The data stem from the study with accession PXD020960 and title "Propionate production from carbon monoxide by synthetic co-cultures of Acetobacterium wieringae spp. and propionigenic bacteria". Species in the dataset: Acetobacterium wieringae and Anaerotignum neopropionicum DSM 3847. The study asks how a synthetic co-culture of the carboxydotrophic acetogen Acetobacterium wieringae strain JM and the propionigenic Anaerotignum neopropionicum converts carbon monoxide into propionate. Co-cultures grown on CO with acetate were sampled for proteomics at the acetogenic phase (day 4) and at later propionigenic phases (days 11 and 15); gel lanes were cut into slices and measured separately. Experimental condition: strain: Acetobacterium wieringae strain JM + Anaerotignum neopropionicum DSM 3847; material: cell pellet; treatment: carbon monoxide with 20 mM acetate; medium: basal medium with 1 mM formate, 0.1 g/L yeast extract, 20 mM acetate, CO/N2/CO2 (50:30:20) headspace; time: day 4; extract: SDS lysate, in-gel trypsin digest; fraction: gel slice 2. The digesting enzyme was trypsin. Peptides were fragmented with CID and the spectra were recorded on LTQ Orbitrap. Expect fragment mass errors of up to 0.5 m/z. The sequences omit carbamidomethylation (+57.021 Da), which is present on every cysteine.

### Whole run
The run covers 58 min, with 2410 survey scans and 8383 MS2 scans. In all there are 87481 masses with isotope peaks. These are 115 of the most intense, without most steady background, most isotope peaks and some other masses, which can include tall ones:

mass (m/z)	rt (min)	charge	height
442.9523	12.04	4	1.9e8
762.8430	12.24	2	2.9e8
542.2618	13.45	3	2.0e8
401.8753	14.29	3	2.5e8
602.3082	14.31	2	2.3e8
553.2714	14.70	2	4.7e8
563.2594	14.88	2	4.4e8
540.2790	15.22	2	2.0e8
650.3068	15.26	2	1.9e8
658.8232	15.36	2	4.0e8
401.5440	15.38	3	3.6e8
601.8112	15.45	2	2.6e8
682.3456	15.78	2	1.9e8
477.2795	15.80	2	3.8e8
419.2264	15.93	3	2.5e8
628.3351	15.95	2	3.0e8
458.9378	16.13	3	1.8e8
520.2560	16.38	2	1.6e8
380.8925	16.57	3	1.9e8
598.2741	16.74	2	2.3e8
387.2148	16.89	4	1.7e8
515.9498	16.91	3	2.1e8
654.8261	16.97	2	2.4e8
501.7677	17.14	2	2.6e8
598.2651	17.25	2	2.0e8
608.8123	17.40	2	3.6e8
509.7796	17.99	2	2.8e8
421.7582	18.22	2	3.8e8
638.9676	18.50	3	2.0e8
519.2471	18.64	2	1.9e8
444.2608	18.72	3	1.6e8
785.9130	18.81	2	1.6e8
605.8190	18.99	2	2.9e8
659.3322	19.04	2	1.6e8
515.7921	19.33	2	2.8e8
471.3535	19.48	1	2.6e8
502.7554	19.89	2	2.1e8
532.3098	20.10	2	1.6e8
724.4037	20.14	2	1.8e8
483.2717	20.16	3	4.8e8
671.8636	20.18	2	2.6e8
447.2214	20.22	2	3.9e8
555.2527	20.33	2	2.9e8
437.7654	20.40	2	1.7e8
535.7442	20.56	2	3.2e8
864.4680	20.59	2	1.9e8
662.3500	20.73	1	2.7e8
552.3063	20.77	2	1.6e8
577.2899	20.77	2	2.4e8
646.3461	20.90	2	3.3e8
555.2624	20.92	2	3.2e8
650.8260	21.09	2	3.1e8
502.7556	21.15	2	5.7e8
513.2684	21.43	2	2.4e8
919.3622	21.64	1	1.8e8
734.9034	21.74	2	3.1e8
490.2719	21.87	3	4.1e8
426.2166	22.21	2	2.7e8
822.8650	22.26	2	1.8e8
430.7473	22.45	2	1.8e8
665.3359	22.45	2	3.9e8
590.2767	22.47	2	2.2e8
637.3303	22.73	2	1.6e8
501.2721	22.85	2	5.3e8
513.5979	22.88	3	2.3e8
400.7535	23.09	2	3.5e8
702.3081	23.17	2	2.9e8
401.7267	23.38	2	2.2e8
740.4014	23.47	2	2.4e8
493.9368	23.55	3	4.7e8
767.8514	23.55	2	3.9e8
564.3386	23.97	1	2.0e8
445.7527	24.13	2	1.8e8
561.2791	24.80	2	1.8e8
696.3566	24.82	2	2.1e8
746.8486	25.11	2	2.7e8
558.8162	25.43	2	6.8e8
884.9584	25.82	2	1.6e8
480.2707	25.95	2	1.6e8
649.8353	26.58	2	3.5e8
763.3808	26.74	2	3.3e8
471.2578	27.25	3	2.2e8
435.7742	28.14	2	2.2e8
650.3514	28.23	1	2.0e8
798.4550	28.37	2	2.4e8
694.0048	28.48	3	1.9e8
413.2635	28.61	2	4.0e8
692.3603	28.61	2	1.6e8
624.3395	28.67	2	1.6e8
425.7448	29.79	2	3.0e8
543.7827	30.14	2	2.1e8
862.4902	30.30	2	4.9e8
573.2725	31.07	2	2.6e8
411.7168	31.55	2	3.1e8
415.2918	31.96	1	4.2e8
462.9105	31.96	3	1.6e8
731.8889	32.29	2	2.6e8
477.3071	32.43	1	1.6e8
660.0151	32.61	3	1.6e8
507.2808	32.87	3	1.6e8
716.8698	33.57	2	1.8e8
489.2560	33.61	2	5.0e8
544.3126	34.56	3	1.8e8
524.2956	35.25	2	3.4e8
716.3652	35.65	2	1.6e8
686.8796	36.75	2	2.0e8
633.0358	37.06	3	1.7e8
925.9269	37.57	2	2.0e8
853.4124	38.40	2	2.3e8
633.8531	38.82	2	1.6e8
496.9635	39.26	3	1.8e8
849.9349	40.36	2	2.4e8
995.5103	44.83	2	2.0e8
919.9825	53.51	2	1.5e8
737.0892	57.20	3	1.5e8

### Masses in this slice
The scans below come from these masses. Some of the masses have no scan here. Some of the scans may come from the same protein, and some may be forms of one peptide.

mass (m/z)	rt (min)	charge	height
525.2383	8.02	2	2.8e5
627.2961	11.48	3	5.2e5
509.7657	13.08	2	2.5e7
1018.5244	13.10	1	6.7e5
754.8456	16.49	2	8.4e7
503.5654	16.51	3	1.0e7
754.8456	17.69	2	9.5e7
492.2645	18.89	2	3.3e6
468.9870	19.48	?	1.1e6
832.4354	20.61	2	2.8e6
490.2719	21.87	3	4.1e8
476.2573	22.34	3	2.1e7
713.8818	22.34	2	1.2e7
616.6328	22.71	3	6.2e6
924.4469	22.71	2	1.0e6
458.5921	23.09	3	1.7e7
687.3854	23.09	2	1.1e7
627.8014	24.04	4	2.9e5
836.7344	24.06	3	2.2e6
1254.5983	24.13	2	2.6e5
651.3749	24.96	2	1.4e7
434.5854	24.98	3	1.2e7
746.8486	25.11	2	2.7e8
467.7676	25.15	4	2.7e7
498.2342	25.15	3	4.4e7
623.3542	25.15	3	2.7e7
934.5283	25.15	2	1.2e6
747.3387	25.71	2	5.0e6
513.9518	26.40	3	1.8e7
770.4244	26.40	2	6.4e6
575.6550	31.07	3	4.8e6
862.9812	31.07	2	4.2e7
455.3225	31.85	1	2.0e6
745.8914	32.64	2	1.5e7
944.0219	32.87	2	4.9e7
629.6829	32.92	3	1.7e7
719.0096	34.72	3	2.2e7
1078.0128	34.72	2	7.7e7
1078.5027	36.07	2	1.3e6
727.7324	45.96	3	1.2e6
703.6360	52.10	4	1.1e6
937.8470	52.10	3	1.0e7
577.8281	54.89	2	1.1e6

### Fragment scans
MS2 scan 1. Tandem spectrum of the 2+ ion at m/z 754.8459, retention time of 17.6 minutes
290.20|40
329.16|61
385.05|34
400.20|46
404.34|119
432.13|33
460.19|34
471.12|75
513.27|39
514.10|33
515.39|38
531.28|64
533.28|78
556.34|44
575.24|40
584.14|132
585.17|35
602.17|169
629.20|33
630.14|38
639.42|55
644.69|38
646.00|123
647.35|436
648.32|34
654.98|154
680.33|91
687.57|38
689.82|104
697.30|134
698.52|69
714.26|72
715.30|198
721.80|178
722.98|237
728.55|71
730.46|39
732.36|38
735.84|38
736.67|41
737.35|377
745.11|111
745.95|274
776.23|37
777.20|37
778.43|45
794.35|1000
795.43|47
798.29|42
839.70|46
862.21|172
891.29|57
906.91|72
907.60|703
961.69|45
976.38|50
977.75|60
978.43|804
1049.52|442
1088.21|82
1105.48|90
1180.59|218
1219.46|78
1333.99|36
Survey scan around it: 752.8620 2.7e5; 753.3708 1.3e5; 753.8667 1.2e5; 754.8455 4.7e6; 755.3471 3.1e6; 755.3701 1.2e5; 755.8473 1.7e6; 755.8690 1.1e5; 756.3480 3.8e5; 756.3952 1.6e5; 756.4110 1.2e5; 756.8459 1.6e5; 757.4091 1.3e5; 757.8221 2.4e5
Candidates:
#1 LSQMAAIM[Oxidation]NENDR - 0.99
From: Aldehyde ferredoxin oxidoreductase family protein (FXB42_01365, A0A5D0WVH4)
Fragment ions: 794.35 (y6); 978.43 (y8); 907.60 (y7); 1049.52 (y9); 647.35 (y5); 745.95 (precursor-H2O²⁺); 1180.59 (y10); 715.30 (b7); 862.21 (b8); 602.17 (b6); 654.98 (y11²⁺); 697.30 (b7-H2O); 584.14 (b6-H2O); 646.00 (y11-H2O²⁺); 404.34 (y3); 1105.48 (b10); 533.28 (y4); 1219.46 (b11); 531.28 (b5); 329.16 (b3); 976.38 (b9); 795.43 (y6 isotope); 290.20 (y2); 513.27 (b5-H2O); 515.39 (y4-H2O); 776.23 (y6-H2O); 460.19 (b4); 648.32 (y5 isotope); 432.13 (a4)

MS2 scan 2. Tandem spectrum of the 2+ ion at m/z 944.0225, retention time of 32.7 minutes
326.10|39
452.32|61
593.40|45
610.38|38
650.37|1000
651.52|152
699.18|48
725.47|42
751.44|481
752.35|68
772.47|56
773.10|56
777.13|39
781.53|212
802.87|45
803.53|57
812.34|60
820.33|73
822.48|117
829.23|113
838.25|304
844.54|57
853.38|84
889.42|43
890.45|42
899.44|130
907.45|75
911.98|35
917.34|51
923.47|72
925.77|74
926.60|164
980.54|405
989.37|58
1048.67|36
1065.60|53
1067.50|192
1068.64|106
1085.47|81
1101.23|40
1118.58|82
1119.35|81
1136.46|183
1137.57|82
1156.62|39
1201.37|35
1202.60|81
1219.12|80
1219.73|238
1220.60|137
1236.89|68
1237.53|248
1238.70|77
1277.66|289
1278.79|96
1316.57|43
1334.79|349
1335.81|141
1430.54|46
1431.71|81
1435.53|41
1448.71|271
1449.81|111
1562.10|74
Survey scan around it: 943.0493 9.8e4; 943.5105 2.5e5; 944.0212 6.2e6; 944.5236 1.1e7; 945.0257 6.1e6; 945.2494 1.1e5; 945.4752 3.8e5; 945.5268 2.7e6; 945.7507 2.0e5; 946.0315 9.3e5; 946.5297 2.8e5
Candidates:
#1 IVIINGPLSGTATPTGGRY - 0.99
From: Aldehyde ferredoxin oxidoreductase family protein (FXB42_01365, A0A5D0WVH4)
Fragment ions: 650.37 (y6); 751.44 (y7); 980.54 (y10); 1334.79 (y14 or b14); 838.25 (y17²⁺); 1277.66 (y13); 1448.71 (y15); 1219.73 (b13-H2O); 781.53 (y16²⁺); 1067.50 (y11); 651.52 (y6 isotope); 1220.60 (b13-H2O isotope); 822.48 (y8); 1449.81 (y15 isotope); 1068.64 (y11 isotope); 1278.79 (y13 isotope); 1118.58 (b12-H2O); 1431.71 (y15-NH3); 907.45 (b9); 923.47 (y9); 752.35 (y7 isotope); 452.32 (y4); 803.53 (b8-NH3); 772.47 (y16-H2O²⁺); 1065.60 (b11); 593.40 (b6-NH3); 610.38 (b6); 1048.67 (b11-NH3)

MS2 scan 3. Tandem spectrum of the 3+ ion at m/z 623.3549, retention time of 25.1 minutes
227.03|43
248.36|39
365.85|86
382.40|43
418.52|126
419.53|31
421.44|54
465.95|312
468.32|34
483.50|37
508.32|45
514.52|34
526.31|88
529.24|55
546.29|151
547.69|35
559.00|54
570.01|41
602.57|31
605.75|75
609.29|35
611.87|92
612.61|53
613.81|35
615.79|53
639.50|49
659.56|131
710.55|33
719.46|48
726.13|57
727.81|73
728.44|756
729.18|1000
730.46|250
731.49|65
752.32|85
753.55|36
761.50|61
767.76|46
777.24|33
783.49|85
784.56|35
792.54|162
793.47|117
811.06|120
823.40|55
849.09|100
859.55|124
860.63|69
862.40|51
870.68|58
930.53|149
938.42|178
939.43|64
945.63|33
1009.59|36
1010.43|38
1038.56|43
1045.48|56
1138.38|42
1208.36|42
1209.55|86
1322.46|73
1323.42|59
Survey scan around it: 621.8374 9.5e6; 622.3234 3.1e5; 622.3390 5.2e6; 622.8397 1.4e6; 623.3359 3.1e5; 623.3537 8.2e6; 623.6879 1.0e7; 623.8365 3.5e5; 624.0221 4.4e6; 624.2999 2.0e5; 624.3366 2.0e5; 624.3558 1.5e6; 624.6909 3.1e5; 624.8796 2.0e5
Candidates:
#1 GNLKPEIADAEALKAVTK - 0.99
From: Aldehyde ferredoxin oxidoreductase family protein (FXB42_01365, A0A5D0WVH4)
Fragment ions: 728.44 (y14²⁺); 465.95 (y9²⁺); 730.46 (y7); 938.42 (b9); 792.54 (y15²⁺); 546.29 (y5); 930.53 (y9); 659.56 (y6); 859.55 (y8); 811.06 (b16²⁺); 849.09 (y16²⁺); 1209.55 (b12); 365.85 (y7²⁺); 783.49 (y15-H2O²⁺); 752.32 (b7 or b15-H2O²⁺); 860.63 (y8 isotope); 731.49 (y7 isotope); 939.43 (b9 isotope); 761.50 (b15²⁺); 1045.48 (y10); 823.40 (b8); 529.24 (y5-NH3); 559.00 (y11²⁺); 1138.38 (b11); 1009.59 (b10)

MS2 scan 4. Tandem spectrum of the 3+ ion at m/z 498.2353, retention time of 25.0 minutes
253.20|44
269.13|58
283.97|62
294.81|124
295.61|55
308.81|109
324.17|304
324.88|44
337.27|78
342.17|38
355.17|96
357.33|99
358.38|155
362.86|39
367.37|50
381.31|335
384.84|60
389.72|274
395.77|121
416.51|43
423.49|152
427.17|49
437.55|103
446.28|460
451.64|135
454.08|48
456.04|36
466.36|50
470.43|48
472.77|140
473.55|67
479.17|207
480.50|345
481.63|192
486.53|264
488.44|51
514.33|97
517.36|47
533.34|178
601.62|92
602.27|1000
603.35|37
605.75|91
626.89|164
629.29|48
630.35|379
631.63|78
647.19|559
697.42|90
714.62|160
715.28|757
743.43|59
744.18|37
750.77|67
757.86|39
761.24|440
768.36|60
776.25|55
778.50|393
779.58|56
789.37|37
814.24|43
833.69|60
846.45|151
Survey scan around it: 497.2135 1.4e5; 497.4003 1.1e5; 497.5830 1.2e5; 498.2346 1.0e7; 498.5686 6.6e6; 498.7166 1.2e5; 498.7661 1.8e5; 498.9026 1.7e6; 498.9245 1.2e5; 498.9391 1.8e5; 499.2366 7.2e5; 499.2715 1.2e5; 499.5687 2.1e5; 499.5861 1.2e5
Relative to scan 1, this peptide measures about 15.99 Da lighter. Shared peaks include scan 1's b7, y4 and y5. Moved by the same mass: that scan's b8 to 846.45, y6 to 778.50.
Candidates:
#1 LSQMAAIMNENDR - 0.99
From: Aldehyde ferredoxin oxidoreductase family protein (FXB42_01365, A0A5D0WVH4)
Fragment ions: 602.27 (b6 or b11²⁺); 715.28 (b7); 647.19 (y5); 446.28 (y7²⁺); 778.50 (y6); 480.50 (b9²⁺); 324.17 (y5²⁺); 389.72 (y6²⁺); 533.34 (y4); 358.38 (b7²⁺); 846.45 (b8); 514.33 (b5-NH3); 697.42 (b7-H2O); 779.58 (y6 isotope); 629.29 (y5-H2O); 517.36 (y9²⁺)

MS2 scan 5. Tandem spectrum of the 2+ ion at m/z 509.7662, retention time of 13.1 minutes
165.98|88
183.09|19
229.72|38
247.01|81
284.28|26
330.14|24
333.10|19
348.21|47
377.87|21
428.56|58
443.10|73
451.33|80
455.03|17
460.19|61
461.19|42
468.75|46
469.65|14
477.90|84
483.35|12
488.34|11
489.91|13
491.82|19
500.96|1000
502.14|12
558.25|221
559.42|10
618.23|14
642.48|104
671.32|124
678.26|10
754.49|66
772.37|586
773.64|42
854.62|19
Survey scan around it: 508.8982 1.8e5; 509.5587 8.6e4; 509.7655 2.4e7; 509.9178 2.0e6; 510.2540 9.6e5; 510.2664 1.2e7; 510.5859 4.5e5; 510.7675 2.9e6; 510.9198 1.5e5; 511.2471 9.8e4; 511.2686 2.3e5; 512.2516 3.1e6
Candidates:
#1 VM[Oxidation]TIGPAGEK - 0.99
From: Aldehyde ferredoxin oxidoreductase family protein (FXB42_01365, A0A5D0WVH4)
Fragment ions: 500.96 (precursor-H2O²⁺); 772.37 (y8); 558.25 (y6); 671.32 (y7); 247.01 (b2); 451.33 (y9-H2O²⁺); 443.10 (b4-H2O); 754.49 (y8-H2O); 460.19 (y9²⁺); 348.21 (b3); 461.19 (b4); 330.14 (b3-H2O); 377.87 (y8-H2O²⁺); 333.10 (y3); 559.42 (y6 isotope)

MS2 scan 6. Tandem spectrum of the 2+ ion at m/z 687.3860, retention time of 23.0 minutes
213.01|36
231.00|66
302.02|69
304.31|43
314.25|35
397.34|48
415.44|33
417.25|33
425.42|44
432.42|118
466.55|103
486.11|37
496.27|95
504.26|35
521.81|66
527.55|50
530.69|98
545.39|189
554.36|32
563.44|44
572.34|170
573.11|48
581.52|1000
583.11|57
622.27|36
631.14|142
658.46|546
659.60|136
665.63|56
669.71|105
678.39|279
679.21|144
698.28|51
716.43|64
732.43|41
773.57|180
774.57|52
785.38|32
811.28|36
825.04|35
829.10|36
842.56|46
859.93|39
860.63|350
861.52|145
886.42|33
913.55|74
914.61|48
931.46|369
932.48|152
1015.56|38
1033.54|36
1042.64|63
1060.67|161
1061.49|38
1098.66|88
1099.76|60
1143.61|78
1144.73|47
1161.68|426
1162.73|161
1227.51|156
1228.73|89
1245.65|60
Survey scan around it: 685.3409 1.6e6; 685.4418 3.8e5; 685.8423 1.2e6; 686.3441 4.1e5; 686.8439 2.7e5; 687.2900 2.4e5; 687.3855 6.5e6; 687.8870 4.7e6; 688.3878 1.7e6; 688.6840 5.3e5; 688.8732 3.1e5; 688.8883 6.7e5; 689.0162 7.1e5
Candidates:
#1 LVTEASDILREK - 0.99
From: Aldehyde ferredoxin oxidoreductase family protein (FXB42_01365, A0A5D0WVH4)
Fragment ions: 581.52 (y10²⁺); 658.46 (y5); 1161.68 (y10); 931.46 (y8); 860.63 (y7); 678.39 (precursor-H2O²⁺); 545.39 (y4); 773.57 (y6); 572.34 (y10-H2O²⁺); 1162.73 (y10 isotope); 1060.67 (y9); 1227.51 (b11); 932.48 (y8 isotope); 861.52 (y7 isotope); 631.14 (y11²⁺); 659.60 (y5 isotope); 432.42 (y3); 466.55 (y8²⁺); 530.69 (y9²⁺); 496.27 (b5-H2O); 1098.66 (b10); 1143.61 (y10-H2O); 913.55 (y8-H2O); 716.43 (b7); 1042.64 (y9-H2O); 1099.76 (b10 isotope); 774.57 (y6 isotope); 698.28 (b7-H2O); 842.56 (y7-H2O); 425.42 (b4-H2O); 1061.49 (y9 isotope); 314.25 (b3)

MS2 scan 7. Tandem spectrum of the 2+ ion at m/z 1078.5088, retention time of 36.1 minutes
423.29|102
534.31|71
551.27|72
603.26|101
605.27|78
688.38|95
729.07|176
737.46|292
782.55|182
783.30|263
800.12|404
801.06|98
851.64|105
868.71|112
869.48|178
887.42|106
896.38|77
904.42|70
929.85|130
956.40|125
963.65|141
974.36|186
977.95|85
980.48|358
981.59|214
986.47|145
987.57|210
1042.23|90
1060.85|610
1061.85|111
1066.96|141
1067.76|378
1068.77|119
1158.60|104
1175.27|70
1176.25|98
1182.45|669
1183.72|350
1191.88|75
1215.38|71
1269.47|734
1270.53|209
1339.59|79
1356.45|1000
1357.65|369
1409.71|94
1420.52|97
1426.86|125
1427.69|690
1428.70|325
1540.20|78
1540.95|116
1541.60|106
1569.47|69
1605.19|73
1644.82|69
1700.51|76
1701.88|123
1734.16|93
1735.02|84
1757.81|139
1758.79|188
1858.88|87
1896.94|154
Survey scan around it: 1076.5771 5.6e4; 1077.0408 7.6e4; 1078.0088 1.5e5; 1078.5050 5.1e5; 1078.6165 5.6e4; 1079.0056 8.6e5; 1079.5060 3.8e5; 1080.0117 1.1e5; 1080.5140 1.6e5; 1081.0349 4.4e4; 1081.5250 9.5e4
Candidates:
#1 SPLTGCIASSN[Deamidated]SGGEWGAYLK - 0.98
From: Aldehyde ferredoxin oxidoreductase family protein (FXB42_01365, A0A5D0WVH4)
Fragment ions: 1356.45 (y13); 1269.47 (y12); 1427.69 (y14); 1182.45 (y11); 800.12 (b8); 1067.76 (y10); 1357.65 (y13 isotope); 980.48 (y9); 1428.70 (y14 isotope); 737.46 (y6); 981.59 (y9 isotope); 1270.53 (y12 isotope); 1758.79 (y17 isotope); 974.36 (b10); 869.48 (b9-H2O); 729.07 (b7); 1896.94 (b19); 986.47 (y19²⁺); 1757.81 (y17); 929.85 (y18²⁺); 956.40 (b10-H2O); 1068.77 (y10 isotope); 887.42 (b9); 423.29 (y3); 801.06 (b8 isotope); 1176.25 (b12); 1858.88 (y18); 1339.59 (y13-NH3); 1700.51 (y16); 551.27 (y5); 1215.38 (b13-H2O); 1644.82 (b17-H2O)

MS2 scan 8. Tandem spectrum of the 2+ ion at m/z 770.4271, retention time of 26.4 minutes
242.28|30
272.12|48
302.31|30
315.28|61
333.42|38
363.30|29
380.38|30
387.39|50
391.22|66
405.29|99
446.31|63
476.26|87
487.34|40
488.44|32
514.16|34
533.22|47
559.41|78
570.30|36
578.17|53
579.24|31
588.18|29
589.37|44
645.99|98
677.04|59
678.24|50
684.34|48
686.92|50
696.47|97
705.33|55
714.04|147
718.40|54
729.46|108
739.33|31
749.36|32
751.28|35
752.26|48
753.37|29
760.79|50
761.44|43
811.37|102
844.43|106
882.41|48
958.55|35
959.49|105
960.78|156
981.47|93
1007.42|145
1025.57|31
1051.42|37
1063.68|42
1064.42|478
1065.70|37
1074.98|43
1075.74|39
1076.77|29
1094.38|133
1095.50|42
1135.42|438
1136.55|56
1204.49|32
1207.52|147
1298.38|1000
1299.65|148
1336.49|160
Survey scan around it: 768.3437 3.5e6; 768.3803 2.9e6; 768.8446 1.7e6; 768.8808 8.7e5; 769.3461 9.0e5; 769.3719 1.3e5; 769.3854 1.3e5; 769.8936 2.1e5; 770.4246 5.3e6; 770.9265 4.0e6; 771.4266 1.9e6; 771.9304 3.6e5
Candidates:
#1 LKYAGYDAVIIEGK - 0.99
From: Aldehyde ferredoxin oxidoreductase family protein (FXB42_01365, A0A5D0WVH4)
Fragment ions: 1298.38 (y12); 1064.42 (y10); 1135.42 (y11); 1336.49 (b12); 1207.52 (b11); 714.04 (y13²⁺); 1007.42 (y9); 1094.38 (b10); 729.46 (y7); 844.43 (y8); 811.37 (b7); 405.29 (b3); 696.47 (b6); 981.47 (b9); 476.26 (b4); 446.31 (y4); 1136.55 (y11 isotope); 387.39 (b3-H2O); 882.41 (b8); 533.22 (b5); 761.44 (precursor-H2O²⁺); 1095.50 (b10 isotope); 242.28 (b2)

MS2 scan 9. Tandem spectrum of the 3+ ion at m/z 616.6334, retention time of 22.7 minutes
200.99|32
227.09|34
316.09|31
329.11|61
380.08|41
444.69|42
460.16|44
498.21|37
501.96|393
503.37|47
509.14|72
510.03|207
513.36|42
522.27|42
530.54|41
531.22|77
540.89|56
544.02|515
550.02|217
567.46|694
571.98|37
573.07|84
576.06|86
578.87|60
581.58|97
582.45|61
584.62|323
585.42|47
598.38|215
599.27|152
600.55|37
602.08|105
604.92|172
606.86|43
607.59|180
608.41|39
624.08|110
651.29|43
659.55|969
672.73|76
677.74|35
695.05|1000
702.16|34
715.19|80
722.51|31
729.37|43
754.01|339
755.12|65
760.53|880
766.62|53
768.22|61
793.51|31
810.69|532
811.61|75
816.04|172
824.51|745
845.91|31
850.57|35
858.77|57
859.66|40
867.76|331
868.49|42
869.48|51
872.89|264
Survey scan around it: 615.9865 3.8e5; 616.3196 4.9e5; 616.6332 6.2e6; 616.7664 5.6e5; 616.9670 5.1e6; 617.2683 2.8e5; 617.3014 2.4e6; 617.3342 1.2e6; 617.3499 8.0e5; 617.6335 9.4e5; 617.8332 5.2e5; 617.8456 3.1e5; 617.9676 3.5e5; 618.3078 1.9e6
Relative to scan 4, the neutral mass is about 355.19 Da heavier. Shared peaks include that scan's b7. Shifted by that mass, divided by the ion's charge: scan 4's y5²⁺ to 501.96 (y9²⁺ here), y6²⁺ to 567.46 (y10²⁺ here), y7²⁺ to 624.08 (y11²⁺ here), y9²⁺ to 695.05 (y13²⁺ here).
Candidates:
#1 LSQMAAIMNENDRAAGR - 0.99
From: Aldehyde ferredoxin oxidoreductase family protein (FXB42_01365, A0A5D0WVH4)
Fragment ions: 695.05 (y13²⁺); 659.55 (y12²⁺); 760.53 (y14²⁺); 824.51 (y15²⁺); 567.46 (y10²⁺); 501.96 (y9²⁺); 867.76 (y16²⁺); 550.02 (y15³⁺); 624.08 (y11²⁺); 602.08 (b11²⁺ or b6); 715.19 (b7); 531.22 (b5); 329.11 (b3); 460.16 (b4); 444.69 (y8²⁺); 200.99 (b2)

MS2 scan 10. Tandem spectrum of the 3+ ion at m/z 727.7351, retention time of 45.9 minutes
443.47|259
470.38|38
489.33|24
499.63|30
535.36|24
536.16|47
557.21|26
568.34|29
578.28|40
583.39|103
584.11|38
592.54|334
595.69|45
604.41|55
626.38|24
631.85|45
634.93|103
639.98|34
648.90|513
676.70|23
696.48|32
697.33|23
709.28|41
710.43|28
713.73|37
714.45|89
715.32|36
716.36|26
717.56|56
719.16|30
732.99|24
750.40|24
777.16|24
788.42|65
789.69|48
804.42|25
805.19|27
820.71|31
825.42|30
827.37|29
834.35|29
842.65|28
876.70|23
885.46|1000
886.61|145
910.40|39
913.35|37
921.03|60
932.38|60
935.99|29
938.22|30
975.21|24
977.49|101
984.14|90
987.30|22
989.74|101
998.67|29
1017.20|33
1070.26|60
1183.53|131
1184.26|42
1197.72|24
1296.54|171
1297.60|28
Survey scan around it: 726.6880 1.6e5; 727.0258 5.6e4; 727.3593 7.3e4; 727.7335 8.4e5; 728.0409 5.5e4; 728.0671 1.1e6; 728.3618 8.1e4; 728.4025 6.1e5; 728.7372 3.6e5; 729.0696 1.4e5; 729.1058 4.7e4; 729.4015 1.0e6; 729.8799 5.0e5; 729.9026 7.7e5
Candidates:
#1 INIDEEKVEILPALDVWGK - 0.99
From: Aldehyde ferredoxin oxidoreductase family protein (FXB42_01365, A0A5D0WVH4)
Fragment ions: 885.46 (y8); 648.90 (b11²⁺); 592.54 (b10²⁺); 443.47 (y8²⁺); 1296.54 (b11); 886.61 (y8 isotope); 1183.53 (b10); 583.39 (b10-H2O²⁺); 989.74 (b17²⁺); 977.49 (y17²⁺); 714.45 (b6); 788.42 (y7); 921.03 (y16²⁺); 604.41 (y5); 715.32 (b6 isotope); 825.42 (b7-NH3); 998.67 (y9); 1297.60 (b11 isotope); 732.99 (b13²⁺); 489.33 (y4)

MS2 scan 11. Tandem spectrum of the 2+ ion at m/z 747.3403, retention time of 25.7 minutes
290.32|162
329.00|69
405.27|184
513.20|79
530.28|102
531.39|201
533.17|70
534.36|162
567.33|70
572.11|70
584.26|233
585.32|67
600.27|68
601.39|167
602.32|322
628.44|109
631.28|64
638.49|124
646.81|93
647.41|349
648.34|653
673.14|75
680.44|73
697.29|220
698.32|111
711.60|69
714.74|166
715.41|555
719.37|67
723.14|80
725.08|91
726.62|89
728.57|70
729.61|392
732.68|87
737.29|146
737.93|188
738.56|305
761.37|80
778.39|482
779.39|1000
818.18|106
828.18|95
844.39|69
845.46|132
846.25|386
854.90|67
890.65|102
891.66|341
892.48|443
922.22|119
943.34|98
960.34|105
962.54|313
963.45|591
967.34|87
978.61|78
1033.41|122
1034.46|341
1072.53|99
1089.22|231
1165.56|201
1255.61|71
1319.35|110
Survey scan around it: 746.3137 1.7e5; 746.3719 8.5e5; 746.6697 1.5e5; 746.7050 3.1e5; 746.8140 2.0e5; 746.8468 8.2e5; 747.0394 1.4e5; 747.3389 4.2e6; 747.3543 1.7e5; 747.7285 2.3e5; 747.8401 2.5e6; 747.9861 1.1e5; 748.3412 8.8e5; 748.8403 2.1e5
Relative to scan 1, the neutral mass is about 15.01 Da lighter. Shared peaks include that scan's b5, b6, b7 and y2. Shifted by that mass: scan 1's y6 to 779.39, y7 to 892.48, y8 to 963.45, y9 to 1034.46, y10 to 1165.56.
Candidates:
#1 LSQMAAIMNEN[Deamidated]DR - 0.98
From: Aldehyde ferredoxin oxidoreductase family protein (FXB42_01365, A0A5D0WVH4)
Fragment ions: 779.39 (y6); 648.34 (y5); 963.45 (y8); 715.41 (b7); 892.48 (y7); 647.41 (y11²⁺); 1034.46 (y9); 602.32 (b6); 738.56 (precursor-H2O²⁺); 584.26 (b6-H2O); 531.39 (b5); 1165.56 (y10); 405.27 (y3); 534.36 (y4); 290.32 (y2); 638.49 (y11-H2O²⁺); 1072.53 (b10-NH3); 761.37 (y6-H2O); 513.20 (b5-H2O); 631.28 (y5-NH3)

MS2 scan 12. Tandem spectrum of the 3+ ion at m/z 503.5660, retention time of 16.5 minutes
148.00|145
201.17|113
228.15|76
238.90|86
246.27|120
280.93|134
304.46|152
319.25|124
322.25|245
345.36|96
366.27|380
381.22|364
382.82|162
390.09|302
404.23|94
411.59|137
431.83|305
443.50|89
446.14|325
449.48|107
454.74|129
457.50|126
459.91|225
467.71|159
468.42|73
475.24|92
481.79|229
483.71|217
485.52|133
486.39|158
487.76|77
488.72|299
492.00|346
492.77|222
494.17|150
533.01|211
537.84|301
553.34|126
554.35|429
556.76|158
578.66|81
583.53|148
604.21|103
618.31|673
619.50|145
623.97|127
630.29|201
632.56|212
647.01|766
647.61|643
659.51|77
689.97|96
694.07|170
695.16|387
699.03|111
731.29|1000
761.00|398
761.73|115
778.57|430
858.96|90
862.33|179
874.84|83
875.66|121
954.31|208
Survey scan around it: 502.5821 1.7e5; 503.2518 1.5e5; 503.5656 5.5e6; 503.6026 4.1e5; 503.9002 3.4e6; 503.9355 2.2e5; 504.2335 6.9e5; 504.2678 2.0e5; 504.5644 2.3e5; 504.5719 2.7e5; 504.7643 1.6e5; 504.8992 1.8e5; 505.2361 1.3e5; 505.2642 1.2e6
The same neutral mass as scan 1, at another charge. A modification may sit on another residue here, which would move the fragments between the two sites. Recurring here: scan 1's b8, y3, y4 and y5.
Candidates:
#1 LSQM[Oxidation]AAIMNENDR - 0.99
From: Aldehyde ferredoxin oxidoreductase family protein (FXB42_01365, A0A5D0WVH4)
Fragment ions: 731.29 (b7); 647.01 (y5); 618.31 (b6); 366.27 (b7²⁺); 446.14 (y7²⁺); 431.83 (b8²⁺); 390.09 (y6²⁺); 488.72 (b9²⁺); 481.79 (y8²⁺); 533.01 (y4); 630.29 (y5-NH3); 862.33 (b8); 619.50 (b6 isotope); 553.34 (b10²⁺); 201.17 (b2); 404.23 (y3)

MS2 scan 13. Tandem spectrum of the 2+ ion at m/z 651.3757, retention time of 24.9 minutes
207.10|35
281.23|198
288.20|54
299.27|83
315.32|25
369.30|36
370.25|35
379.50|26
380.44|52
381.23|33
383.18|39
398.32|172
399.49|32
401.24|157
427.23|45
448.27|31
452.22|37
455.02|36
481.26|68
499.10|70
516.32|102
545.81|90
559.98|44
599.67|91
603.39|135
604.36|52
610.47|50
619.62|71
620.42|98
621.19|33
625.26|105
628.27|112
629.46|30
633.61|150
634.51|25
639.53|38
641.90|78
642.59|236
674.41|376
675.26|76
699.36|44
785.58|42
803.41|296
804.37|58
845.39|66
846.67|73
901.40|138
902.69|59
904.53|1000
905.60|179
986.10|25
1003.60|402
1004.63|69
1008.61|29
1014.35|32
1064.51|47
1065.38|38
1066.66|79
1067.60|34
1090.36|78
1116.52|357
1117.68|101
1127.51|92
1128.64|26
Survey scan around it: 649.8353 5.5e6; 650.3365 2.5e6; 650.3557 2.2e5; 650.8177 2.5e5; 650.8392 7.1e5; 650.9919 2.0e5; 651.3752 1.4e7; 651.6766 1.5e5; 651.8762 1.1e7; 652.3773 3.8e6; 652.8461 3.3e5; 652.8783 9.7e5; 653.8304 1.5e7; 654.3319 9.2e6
Candidates:
#1 GKLVTEASDILR - 0.99
From: Aldehyde ferredoxin oxidoreductase family protein (FXB42_01365, A0A5D0WVH4)
Fragment ions: 904.53 (y8); 1003.60 (y9); 674.41 (y6); 1116.52 (y10); 803.41 (y7); 642.59 (precursor-H2O²⁺); 281.23 (b3-H2O); 905.60 (y8 isotope); 398.32 (b4); 401.24 (y3); 901.40 (b9); 603.39 (y5); 628.27 (b6); 516.32 (y4); 1117.68 (y10 isotope); 1127.51 (b11); 299.27 (b3); 675.26 (y6 isotope); 1004.63 (y9 isotope); 481.26 (b5-H2O); 804.37 (y7 isotope); 288.20 (y2); 604.36 (y5 isotope); 610.47 (b6-H2O); 699.36 (b7); 399.49 (b4 isotope); 629.46 (b6 isotope); 1128.64 (b11 isotope)

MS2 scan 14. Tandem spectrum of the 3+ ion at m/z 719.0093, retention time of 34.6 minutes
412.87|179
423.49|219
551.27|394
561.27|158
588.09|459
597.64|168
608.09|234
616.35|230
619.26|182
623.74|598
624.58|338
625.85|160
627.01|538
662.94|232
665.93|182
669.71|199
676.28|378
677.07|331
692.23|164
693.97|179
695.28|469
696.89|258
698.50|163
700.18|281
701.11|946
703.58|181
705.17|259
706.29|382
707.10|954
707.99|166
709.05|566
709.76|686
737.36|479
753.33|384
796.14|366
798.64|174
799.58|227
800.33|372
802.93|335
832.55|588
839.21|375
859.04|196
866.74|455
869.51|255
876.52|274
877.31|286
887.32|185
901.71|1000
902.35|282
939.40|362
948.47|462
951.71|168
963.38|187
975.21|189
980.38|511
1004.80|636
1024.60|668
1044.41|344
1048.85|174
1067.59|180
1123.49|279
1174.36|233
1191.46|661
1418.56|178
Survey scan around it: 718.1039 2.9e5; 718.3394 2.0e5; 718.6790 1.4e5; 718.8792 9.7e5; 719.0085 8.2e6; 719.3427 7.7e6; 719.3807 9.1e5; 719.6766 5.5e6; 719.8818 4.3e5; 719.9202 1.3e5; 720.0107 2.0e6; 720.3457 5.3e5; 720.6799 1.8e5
Relative to scan 7, the neutral mass is about 1.00 Da lighter. Shared peaks include that scan's b8, b9, y5, y6, y9 and y10.
Candidates:
#1 SPLTGCIASSNSGGEWGAYLK - 0.90
From: Aldehyde ferredoxin oxidoreductase family protein (FXB42_01365, A0A5D0WVH4)
Fragment ions: 709.76 (b15²⁺); 1004.80 (b20²⁺); 980.38 (y9); 737.36 (y6); 948.47 (b19²⁺); 588.09 (b12²⁺); 866.74 (b18²⁺); 551.27 (y5); 800.33 (b8); 939.40 (b19-H2O²⁺); 802.93 (b16²⁺); 616.35 (b6); 963.38 (y9-NH3); 887.32 (b9); 1067.59 (y10); 1418.56 (b15); 625.85 (y12-H2O²⁺)

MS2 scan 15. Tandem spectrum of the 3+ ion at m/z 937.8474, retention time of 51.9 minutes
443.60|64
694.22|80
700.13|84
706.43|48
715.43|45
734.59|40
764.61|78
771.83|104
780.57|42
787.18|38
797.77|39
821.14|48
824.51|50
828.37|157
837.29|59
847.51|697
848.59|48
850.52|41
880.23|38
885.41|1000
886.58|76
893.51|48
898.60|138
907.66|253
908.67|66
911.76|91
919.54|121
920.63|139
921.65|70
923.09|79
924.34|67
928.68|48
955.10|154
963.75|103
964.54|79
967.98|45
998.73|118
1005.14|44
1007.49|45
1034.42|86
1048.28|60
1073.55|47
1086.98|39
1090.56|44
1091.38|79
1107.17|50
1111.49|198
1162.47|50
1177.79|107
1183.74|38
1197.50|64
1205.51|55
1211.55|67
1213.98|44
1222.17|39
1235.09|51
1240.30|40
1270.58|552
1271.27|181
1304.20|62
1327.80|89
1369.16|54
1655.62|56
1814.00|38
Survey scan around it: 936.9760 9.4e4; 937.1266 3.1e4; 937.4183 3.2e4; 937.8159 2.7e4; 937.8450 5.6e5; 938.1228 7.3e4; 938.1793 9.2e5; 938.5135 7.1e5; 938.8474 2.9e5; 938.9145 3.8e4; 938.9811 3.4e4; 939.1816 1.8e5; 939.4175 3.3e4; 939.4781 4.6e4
Relative to scan 10, the neutral mass is about 630.34 Da heavier. The peaks in common include that scan's y8 and y9. Shifted by that mass, divided by the ion's charge: that scan's b10 to 1814.00 (b16 here), b10²⁺ to 907.66 (b16²⁺ here), b11²⁺ to 963.75 (b17²⁺ here), b13²⁺ to 1048.28 (b19²⁺ here).
Candidates:
#1 ASLPVYINIDEEKVEILPALDVWGK - 0.99
From: Aldehyde ferredoxin oxidoreductase family protein (FXB42_01365, A0A5D0WVH4)
Fragment ions: 885.41 (y8); 847.51 (y22³⁺); 1270.58 (y22²⁺); 907.66 (b16²⁺); 1111.49 (y10); 955.10 (b17-H2O²⁺); 898.60 (b16-H2O²⁺); 998.73 (y9); 963.75 (b17²⁺); 1034.42 (y18²⁺); 1091.38 (y19²⁺); 886.58 (y8 isotope); 1211.55 (b22²⁺); 1197.50 (b11-H2O); 1048.28 (b19²⁺); 734.59 (y13²⁺); 1222.17 (y21²⁺); 1814.00 (b16)

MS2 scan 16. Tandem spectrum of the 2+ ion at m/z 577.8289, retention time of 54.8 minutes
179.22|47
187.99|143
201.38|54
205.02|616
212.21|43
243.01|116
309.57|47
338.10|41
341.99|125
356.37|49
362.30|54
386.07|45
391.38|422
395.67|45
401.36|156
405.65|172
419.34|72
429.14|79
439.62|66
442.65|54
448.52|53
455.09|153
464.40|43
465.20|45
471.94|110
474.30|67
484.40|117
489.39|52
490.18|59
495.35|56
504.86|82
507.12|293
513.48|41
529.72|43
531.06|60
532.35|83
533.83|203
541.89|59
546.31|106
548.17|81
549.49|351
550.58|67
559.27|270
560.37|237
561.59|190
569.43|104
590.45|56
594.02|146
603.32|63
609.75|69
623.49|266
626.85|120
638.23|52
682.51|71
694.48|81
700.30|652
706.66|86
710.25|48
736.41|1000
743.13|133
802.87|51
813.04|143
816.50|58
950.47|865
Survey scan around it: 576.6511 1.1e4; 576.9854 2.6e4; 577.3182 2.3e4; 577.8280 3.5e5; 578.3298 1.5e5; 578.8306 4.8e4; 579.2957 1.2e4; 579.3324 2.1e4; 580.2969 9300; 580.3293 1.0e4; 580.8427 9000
Candidates:
#1 VEILPALDVW - 0.99
From: Aldehyde ferredoxin oxidoreductase family protein (FXB42_01365, A0A5D0WVH4)
Fragment ions: 736.41 (b7); 950.47 (b9); 700.30 (y6); 205.02 (y1); 623.49 (b6); 455.09 (b4); 341.99 (b3); 532.35 (y4); 603.32 (y5)

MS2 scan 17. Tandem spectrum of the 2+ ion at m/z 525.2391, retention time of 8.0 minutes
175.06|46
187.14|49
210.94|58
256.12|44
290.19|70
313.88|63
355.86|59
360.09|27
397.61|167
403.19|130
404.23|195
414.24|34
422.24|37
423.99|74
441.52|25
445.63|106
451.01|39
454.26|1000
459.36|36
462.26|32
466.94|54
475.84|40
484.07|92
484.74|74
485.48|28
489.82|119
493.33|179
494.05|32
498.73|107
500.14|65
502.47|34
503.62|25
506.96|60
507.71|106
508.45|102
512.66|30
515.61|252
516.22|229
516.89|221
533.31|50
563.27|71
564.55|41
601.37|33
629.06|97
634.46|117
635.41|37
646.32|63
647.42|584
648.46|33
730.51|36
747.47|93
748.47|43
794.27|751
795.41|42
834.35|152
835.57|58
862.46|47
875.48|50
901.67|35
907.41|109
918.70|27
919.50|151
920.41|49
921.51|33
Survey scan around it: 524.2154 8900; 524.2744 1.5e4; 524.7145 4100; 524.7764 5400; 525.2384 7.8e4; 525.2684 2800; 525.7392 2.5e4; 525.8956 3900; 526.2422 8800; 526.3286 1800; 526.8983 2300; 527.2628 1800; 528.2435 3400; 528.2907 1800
Relative to scan 12, the neutral mass is about 459.21 Da lighter. The peaks in common include scan 12's y3, y4 and y5. Shifted by that mass: scan 12's b8 to 403.19 (b4 here).
Candidates:
#1 AAIM[Oxidation]NENDR - 0.99
From: Aldehyde ferredoxin oxidoreductase family protein (FXB42_01365, A0A5D0WVH4)
Fragment ions: 454.26 (y7²⁺); 794.27 (y6); 647.42 (y5); 404.23 (y3); 397.61 (y6²⁺); 403.19 (b4); 489.82 (y8²⁺); 907.41 (y7); 290.19 (y2); 500.14 (b5-NH3); 646.32 (b6); 533.31 (y4); 875.48 (b8); 175.06 (y1); 256.12 (b3); 795.41 (y6 isotope); 648.46 (y5 isotope)

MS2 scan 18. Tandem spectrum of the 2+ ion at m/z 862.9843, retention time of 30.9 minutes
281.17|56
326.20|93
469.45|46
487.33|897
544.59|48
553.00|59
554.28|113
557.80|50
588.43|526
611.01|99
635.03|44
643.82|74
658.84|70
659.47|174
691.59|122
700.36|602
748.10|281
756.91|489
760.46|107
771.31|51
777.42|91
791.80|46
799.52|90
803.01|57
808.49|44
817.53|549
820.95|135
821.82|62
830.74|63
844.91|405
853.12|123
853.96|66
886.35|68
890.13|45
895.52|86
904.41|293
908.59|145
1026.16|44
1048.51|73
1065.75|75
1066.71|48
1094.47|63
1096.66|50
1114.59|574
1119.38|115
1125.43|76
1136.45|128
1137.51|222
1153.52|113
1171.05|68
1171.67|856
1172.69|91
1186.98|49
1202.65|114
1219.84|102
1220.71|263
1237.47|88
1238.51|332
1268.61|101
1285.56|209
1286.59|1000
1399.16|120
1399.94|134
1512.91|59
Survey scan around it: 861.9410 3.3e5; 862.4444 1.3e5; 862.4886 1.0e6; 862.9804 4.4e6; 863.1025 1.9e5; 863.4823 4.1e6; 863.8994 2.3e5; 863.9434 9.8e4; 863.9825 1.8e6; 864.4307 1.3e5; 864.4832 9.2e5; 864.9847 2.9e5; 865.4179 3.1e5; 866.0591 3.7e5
Against scan 2, this peptide measures about 162.08 Da lighter. Moved by the same mass, divided by the ion's charge: scan 2's y15 to 1286.59 (y14 here), y16²⁺ to 700.36 (y15²⁺ here), y17²⁺ to 756.91 (y16²⁺ here).
Candidates:
#1 IVIIN[Deamidated]GPLSGTATPTGGR - 0.98
From: Aldehyde ferredoxin oxidoreductase family protein (FXB42_01365, A0A5D0WVH4)
Fragment ions: 1286.59 (y14); 487.33 (y5); 1171.67 (y13); 700.36 (y15²⁺); 1114.59 (y12); 817.53 (y9); 588.43 (y6); 756.91 (y16²⁺); 1238.51 (b13); 904.41 (y10); 748.10 (y16-H2O²⁺); 1220.71 (b13-H2O); 1137.51 (b12); 659.47 (y7); 908.59 (b9); 1399.94 (y15); 691.59 (b7-NH3 or y15-H2O²⁺); 1153.52 (y13-H2O); 554.28 (b5); 760.46 (y8); 1268.61 (y14-H2O); 326.20 (b3); 1172.69 (y13 isotope); 799.52 (y9-H2O); 643.82 (y14²⁺); 1048.51 (b11-H2O); 886.35 (y10-H2O); 1512.91 (y16); 557.80 (y12²⁺); 1096.66 (y12-H2O); 469.45 (y5-H2O); 635.03 (y14-H2O²⁺)

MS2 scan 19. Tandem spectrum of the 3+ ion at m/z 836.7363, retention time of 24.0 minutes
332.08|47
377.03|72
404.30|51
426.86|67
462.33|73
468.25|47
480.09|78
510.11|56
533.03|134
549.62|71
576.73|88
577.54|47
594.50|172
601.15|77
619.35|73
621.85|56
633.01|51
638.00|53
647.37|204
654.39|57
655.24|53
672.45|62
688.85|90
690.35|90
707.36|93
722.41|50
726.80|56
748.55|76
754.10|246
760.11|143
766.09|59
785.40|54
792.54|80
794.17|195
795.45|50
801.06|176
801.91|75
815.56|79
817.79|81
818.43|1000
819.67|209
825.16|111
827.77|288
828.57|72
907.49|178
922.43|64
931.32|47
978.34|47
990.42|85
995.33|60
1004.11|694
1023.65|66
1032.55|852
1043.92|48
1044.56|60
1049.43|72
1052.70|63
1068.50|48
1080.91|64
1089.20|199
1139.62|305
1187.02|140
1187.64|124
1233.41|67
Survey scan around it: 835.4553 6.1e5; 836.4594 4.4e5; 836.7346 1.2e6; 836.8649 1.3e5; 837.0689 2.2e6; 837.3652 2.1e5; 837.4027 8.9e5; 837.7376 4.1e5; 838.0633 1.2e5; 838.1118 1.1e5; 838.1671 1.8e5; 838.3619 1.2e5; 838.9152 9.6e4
Compared with scan 1, this peptide measures about 999.51 Da heavier. Recurring here: scan 1's y3, y4, y5, y6, y7, y8 and y9.
Candidates:
#1 VMTIGPAGEKLSQM[Oxidation]AAIM[Oxidation]NENDR - 0.99
From: Aldehyde ferredoxin oxidoreductase family protein (FXB42_01365, A0A5D0WVH4)
Fragment ions: 1032.55 (y19²⁺); 1004.11 (y18²⁺); 1139.62 (y21²⁺); 754.10 (y13-H2O²⁺ or y21-H2O³⁺); 647.37 (y5); 1089.20 (y20²⁺); 794.17 (y6); 907.49 (y7); 760.11 (y21³⁺); 533.03 (y4); 688.85 (y19³⁺); 817.79 (y14-H2O²⁺); 1049.43 (y9); 766.09 (b15²⁺); 404.30 (y3); 978.34 (y8); 332.08 (b3)

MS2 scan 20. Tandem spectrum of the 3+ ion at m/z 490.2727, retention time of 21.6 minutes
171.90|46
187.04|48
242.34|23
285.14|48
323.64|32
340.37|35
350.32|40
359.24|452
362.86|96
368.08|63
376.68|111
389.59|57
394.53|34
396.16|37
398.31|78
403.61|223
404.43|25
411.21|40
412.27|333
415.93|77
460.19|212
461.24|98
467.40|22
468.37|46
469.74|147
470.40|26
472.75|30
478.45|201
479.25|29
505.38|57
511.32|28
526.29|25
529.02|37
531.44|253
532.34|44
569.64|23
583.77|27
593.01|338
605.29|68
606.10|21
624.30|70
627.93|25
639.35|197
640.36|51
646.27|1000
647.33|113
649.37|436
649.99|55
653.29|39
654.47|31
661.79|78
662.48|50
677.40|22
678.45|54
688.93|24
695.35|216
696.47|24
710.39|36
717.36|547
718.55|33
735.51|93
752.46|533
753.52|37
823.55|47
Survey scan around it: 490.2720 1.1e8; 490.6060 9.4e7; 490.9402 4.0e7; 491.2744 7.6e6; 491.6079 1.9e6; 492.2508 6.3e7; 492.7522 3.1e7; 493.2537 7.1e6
Compared with scan 3, the neutral mass is about 399.25 Da lighter. Shared peaks include scan 3's b8. Shifted by that mass, divided by the ion's charge: that scan's y8 to 460.19 (y4 here), y9 to 531.44 (y5 here), y10 to 646.27 (y6 here), y11²⁺ to 359.24 (y7²⁺ here), y15²⁺ to 593.01 (y11²⁺ here).
Candidates:
#1 GNLKPEIADAEALK - 0.99
From: Aldehyde ferredoxin oxidoreductase family protein (FXB42_01365, A0A5D0WVH4)
Fragment ions: 646.27 (y6); 717.36 (y7); 752.46 (b7); 359.24 (y7²⁺); 649.37 (y12²⁺); 593.01 (y11²⁺); 412.27 (b8²⁺); 531.44 (y5); 460.19 (y4); 639.35 (b6); 469.74 (b9²⁺); 647.33 (y6 isotope); 376.68 (b7²⁺); 605.29 (b12²⁺); 505.38 (b10²⁺); 285.14 (b3); 823.55 (b8); 532.34 (y5 isotope); 753.52 (b7 isotope); 718.55 (y7 isotope)

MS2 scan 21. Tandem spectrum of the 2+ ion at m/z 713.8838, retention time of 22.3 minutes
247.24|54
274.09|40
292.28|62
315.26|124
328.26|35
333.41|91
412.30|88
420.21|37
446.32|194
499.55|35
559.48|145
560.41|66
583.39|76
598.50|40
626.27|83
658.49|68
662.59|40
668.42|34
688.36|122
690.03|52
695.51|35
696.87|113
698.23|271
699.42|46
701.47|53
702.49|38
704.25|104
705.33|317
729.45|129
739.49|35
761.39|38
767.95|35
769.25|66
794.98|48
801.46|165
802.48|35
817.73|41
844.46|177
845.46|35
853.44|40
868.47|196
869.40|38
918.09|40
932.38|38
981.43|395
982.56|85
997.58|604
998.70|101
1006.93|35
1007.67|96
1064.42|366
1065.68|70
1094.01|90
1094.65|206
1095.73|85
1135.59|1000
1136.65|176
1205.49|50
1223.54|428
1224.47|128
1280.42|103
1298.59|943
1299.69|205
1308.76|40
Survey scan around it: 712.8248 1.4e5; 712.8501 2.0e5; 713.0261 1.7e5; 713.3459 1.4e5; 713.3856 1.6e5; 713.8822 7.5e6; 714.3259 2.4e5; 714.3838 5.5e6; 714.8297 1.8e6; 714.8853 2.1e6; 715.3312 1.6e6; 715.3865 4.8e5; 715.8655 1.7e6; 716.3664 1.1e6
Compared with scan 8, the neutral mass is about 113.09 Da lighter. Shared peaks include scan 8's y4, y7, y8, y9, y10, y11 and y12. Shifted by that mass: scan 8's b3 to 292.28 (b2 here), b5 to 420.21 (b4 here), b6 to 583.39 (b5 here), b7 to 698.23 (b6 here), b8 to 769.25 (b7 here).
Candidates:
#1 KYAGYDAVIIEGK - 0.99
From: Aldehyde ferredoxin oxidoreductase family protein (FXB42_01365, A0A5D0WVH4)
Fragment ions: 1135.59 (y11); 1298.59 (y12); 1223.54 (b11); 981.43 (b9); 1064.42 (y10); 705.33 (precursor-H2O²⁺); 698.23 (b6); 1094.65 (b10); 1299.69 (y12 isotope); 868.47 (b8); 446.32 (y4); 844.46 (y8); 1136.65 (y11 isotope); 559.48 (y5); 729.45 (y7); 1224.47 (b11 isotope); 315.26 (y3-H2O); 1007.67 (y9); 333.41 (y3); 982.56 (b9 isotope); 1095.73 (b10 isotope); 583.39 (b5); 658.49 (y6); 769.25 (b7); 560.41 (y5 isotope); 292.28 (b2); 1205.49 (b11-H2O); 699.42 (b6 isotope); 274.09 (b2-H2O); 869.40 (b8 isotope); 420.21 (b4); 845.46 (y8 isotope)

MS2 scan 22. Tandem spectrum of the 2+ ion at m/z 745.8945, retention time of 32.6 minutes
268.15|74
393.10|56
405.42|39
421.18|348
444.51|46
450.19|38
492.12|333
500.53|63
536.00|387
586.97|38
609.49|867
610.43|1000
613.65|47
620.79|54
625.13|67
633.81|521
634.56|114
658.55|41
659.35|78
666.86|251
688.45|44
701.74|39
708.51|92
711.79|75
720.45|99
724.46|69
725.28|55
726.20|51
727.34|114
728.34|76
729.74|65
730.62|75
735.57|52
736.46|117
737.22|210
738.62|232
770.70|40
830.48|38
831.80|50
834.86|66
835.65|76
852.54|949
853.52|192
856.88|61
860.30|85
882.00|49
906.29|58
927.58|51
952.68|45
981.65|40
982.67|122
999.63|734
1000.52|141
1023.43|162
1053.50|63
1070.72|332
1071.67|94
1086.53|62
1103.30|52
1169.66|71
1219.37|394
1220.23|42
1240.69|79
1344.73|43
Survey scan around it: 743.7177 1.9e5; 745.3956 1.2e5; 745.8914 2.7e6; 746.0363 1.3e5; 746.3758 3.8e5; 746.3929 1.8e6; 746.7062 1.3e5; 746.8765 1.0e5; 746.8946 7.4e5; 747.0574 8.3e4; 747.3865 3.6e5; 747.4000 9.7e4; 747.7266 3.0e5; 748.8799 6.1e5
Candidates:
#1 ASLPVYINIDEEK - 0.45
From: Aldehyde ferredoxin oxidoreductase family protein (FXB42_01365, A0A5D0WVH4), if the peptide is right
Fragment ions: 610.43 (y10²⁺); 1219.37 (y10); 666.86 (y11²⁺); 1023.43 (y8); 736.46 (precursor-H2O²⁺); 860.30 (y7); 1086.53 (b10); 1344.73 (b12); 1220.23 (y10 isotope); 450.19 (b5-H2O)

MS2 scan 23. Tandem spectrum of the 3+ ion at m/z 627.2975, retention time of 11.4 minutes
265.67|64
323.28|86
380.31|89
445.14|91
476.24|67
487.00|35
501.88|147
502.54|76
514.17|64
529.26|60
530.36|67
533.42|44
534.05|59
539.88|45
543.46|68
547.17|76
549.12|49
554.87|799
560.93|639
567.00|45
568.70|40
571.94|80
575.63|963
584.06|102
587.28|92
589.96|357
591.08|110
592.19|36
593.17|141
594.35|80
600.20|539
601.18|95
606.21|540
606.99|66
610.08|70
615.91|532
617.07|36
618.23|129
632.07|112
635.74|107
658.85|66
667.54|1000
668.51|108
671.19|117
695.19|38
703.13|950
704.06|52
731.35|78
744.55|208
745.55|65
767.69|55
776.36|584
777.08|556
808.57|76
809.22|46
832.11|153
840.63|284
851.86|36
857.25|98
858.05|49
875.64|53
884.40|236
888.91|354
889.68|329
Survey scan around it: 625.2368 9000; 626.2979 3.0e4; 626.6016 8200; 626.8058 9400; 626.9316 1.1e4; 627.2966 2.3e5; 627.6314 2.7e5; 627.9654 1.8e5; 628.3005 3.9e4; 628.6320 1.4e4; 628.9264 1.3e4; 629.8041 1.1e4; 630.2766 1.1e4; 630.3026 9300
Compared with scan 9, the neutral mass is about 31.99 Da heavier. Shared peaks include scan 9's y9²⁺. Moved by the same mass, divided by the ion's charge: scan 9's y14²⁺ to 776.36, y15²⁺ to 840.63.
Candidates:
#1 LSQM[Oxidation]AAIM[Oxidation]NENDRAAGR - 0.99
From: Aldehyde ferredoxin oxidoreductase family protein (FXB42_01365, A0A5D0WVH4)
Fragment ions: 667.54 (y12²⁺); 575.63 (y10²⁺); 703.13 (y13²⁺); 560.93 (y15³⁺ or b10²⁺); 776.36 (y14²⁺); 600.20 (b6-H2O); 589.96 (y16³⁺); 840.63 (y15²⁺); 884.40 (y16²⁺); 501.88 (y9²⁺); 618.23 (b6 or b11²⁺); 632.07 (y11²⁺); 601.18 (b6-H2O isotope); 380.31 (y7²⁺); 323.28 (y6²⁺); 731.35 (b7); 547.17 (b5); 530.36 (y5); 476.24 (b4); 529.26 (b5-H2O)

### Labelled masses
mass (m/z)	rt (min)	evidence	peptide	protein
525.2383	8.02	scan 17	AAIM[Oxidation]NENDR	Aldehyde ferredoxin oxidoreductase family protein (A0A5D0WVH4)
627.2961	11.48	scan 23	LSQM[Oxidation]AAIM[Oxidation]NENDRAAGR	Aldehyde ferredoxin oxidoreductase family protein (A0A5D0WVH4)
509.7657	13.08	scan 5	VM[Oxidation]TIGPAGEK	Aldehyde ferredoxin oxidoreductase family protein (A0A5D0WVH4)
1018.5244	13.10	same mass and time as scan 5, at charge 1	VM[Oxidation]TIGPAGEK	Aldehyde ferredoxin oxidoreductase family protein (A0A5D0WVH4)
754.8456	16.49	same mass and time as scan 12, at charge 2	LSQM[Oxidation]AAIMNENDR	Aldehyde ferredoxin oxidoreductase family protein (A0A5D0WVH4)
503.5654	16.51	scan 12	LSQM[Oxidation]AAIMNENDR	Aldehyde ferredoxin oxidoreductase family protein (A0A5D0WVH4)
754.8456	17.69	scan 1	LSQMAAIM[Oxidation]NENDR	Aldehyde ferredoxin oxidoreductase family protein (A0A5D0WVH4)
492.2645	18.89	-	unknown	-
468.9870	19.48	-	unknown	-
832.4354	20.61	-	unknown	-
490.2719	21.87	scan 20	GNLKPEIADAEALK	Aldehyde ferredoxin oxidoreductase family protein (A0A5D0WVH4)
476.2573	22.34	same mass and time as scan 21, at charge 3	KYAGYDAVIIEGK	Aldehyde ferredoxin oxidoreductase family protein (A0A5D0WVH4)
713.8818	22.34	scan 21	KYAGYDAVIIEGK	Aldehyde ferredoxin oxidoreductase family protein (A0A5D0WVH4)
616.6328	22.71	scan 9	LSQMAAIMNENDRAAGR	Aldehyde ferredoxin oxidoreductase family protein (A0A5D0WVH4)
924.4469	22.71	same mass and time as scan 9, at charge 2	LSQMAAIMNENDRAAGR	Aldehyde ferredoxin oxidoreductase family protein (A0A5D0WVH4)
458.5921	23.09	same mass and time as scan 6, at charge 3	LVTEASDILREK	Aldehyde ferredoxin oxidoreductase family protein (A0A5D0WVH4)
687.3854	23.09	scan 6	LVTEASDILREK	Aldehyde ferredoxin oxidoreductase family protein (A0A5D0WVH4)
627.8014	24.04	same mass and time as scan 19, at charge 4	VMTIGPAGEKLSQM[Oxidation]AAIM[Oxidation]NENDR	Aldehyde ferredoxin oxidoreductase family protein (A0A5D0WVH4)
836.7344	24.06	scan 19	VMTIGPAGEKLSQM[Oxidation]AAIM[Oxidation]NENDR	Aldehyde ferredoxin oxidoreductase family protein (A0A5D0WVH4)
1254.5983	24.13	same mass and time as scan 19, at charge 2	VMTIGPAGEKLSQM[Oxidation]AAIM[Oxidation]NENDR	Aldehyde ferredoxin oxidoreductase family protein (A0A5D0WVH4)
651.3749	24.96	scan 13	GKLVTEASDILR	Aldehyde ferredoxin oxidoreductase family protein (A0A5D0WVH4)
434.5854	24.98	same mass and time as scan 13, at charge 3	GKLVTEASDILR	Aldehyde ferredoxin oxidoreductase family protein (A0A5D0WVH4)
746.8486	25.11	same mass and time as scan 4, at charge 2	LSQMAAIMNENDR	Aldehyde ferredoxin oxidoreductase family protein (A0A5D0WVH4)
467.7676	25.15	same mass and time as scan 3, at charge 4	GNLKPEIADAEALKAVTK	Aldehyde ferredoxin oxidoreductase family protein (A0A5D0WVH4)
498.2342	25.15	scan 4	LSQMAAIMNENDR	Aldehyde ferredoxin oxidoreductase family protein (A0A5D0WVH4)
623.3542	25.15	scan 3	GNLKPEIADAEALKAVTK	Aldehyde ferredoxin oxidoreductase family protein (A0A5D0WVH4)
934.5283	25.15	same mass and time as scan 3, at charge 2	GNLKPEIADAEALKAVTK	Aldehyde ferredoxin oxidoreductase family protein (A0A5D0WVH4)
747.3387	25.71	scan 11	LSQMAAIMNEN[Deamidated]DR	Aldehyde ferredoxin oxidoreductase family protein (A0A5D0WVH4)
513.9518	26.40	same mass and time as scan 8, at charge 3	LKYAGYDAVIIEGK	Aldehyde ferredoxin oxidoreductase family protein (A0A5D0WVH4)
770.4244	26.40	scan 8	LKYAGYDAVIIEGK	Aldehyde ferredoxin oxidoreductase family protein (A0A5D0WVH4)
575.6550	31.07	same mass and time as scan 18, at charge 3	IVIIN[Deamidated]GPLSGTATPTGGR	Aldehyde ferredoxin oxidoreductase family protein (A0A5D0WVH4)
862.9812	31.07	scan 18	IVIIN[Deamidated]GPLSGTATPTGGR	Aldehyde ferredoxin oxidoreductase family protein (A0A5D0WVH4)
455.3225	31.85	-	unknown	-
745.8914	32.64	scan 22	ASLPVYINIDEEK (only a guess)	Aldehyde ferredoxin oxidoreductase family protein (A0A5D0WVH4), if the peptide is right
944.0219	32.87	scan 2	IVIINGPLSGTATPTGGRY	Aldehyde ferredoxin oxidoreductase family protein (A0A5D0WVH4)
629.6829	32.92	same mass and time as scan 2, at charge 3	IVIINGPLSGTATPTGGRY	Aldehyde ferredoxin oxidoreductase family protein (A0A5D0WVH4)
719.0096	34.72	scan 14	SPLTGCIASSNSGGEWGAYLK	Aldehyde ferredoxin oxidoreductase family protein (A0A5D0WVH4)
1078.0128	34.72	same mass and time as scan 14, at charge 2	SPLTGCIASSNSGGEWGAYLK	Aldehyde ferredoxin oxidoreductase family protein (A0A5D0WVH4)
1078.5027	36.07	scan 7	SPLTGCIASSN[Deamidated]SGGEWGAYLK	Aldehyde ferredoxin oxidoreductase family protein (A0A5D0WVH4)
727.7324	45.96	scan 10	INIDEEKVEILPALDVWGK	Aldehyde ferredoxin oxidoreductase family protein (A0A5D0WVH4)
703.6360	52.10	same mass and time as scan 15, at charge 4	ASLPVYINIDEEKVEILPALDVWGK	Aldehyde ferredoxin oxidoreductase family protein (A0A5D0WVH4)
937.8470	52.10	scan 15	ASLPVYINIDEEKVEILPALDVWGK	Aldehyde ferredoxin oxidoreductase family protein (A0A5D0WVH4)
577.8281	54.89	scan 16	VEILPALDVW	Aldehyde ferredoxin oxidoreductase family protein (A0A5D0WVH4)

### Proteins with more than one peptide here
- Scans 1, 2, 3, 4, 5, 6, 7, 8, 9, 10, 11, 12, 13, 14, 15, 16, 17, 18, 19, 20, 21 and 23: 17 peptides of Aldehyde ferredoxin oxidoreductase family protein (FXB42_01365, A0A5D0WVH4). These scans cover residues 59-77, 83-152, 158-184 and 203-220 of its 599 residues. Scan 22 may belong here too.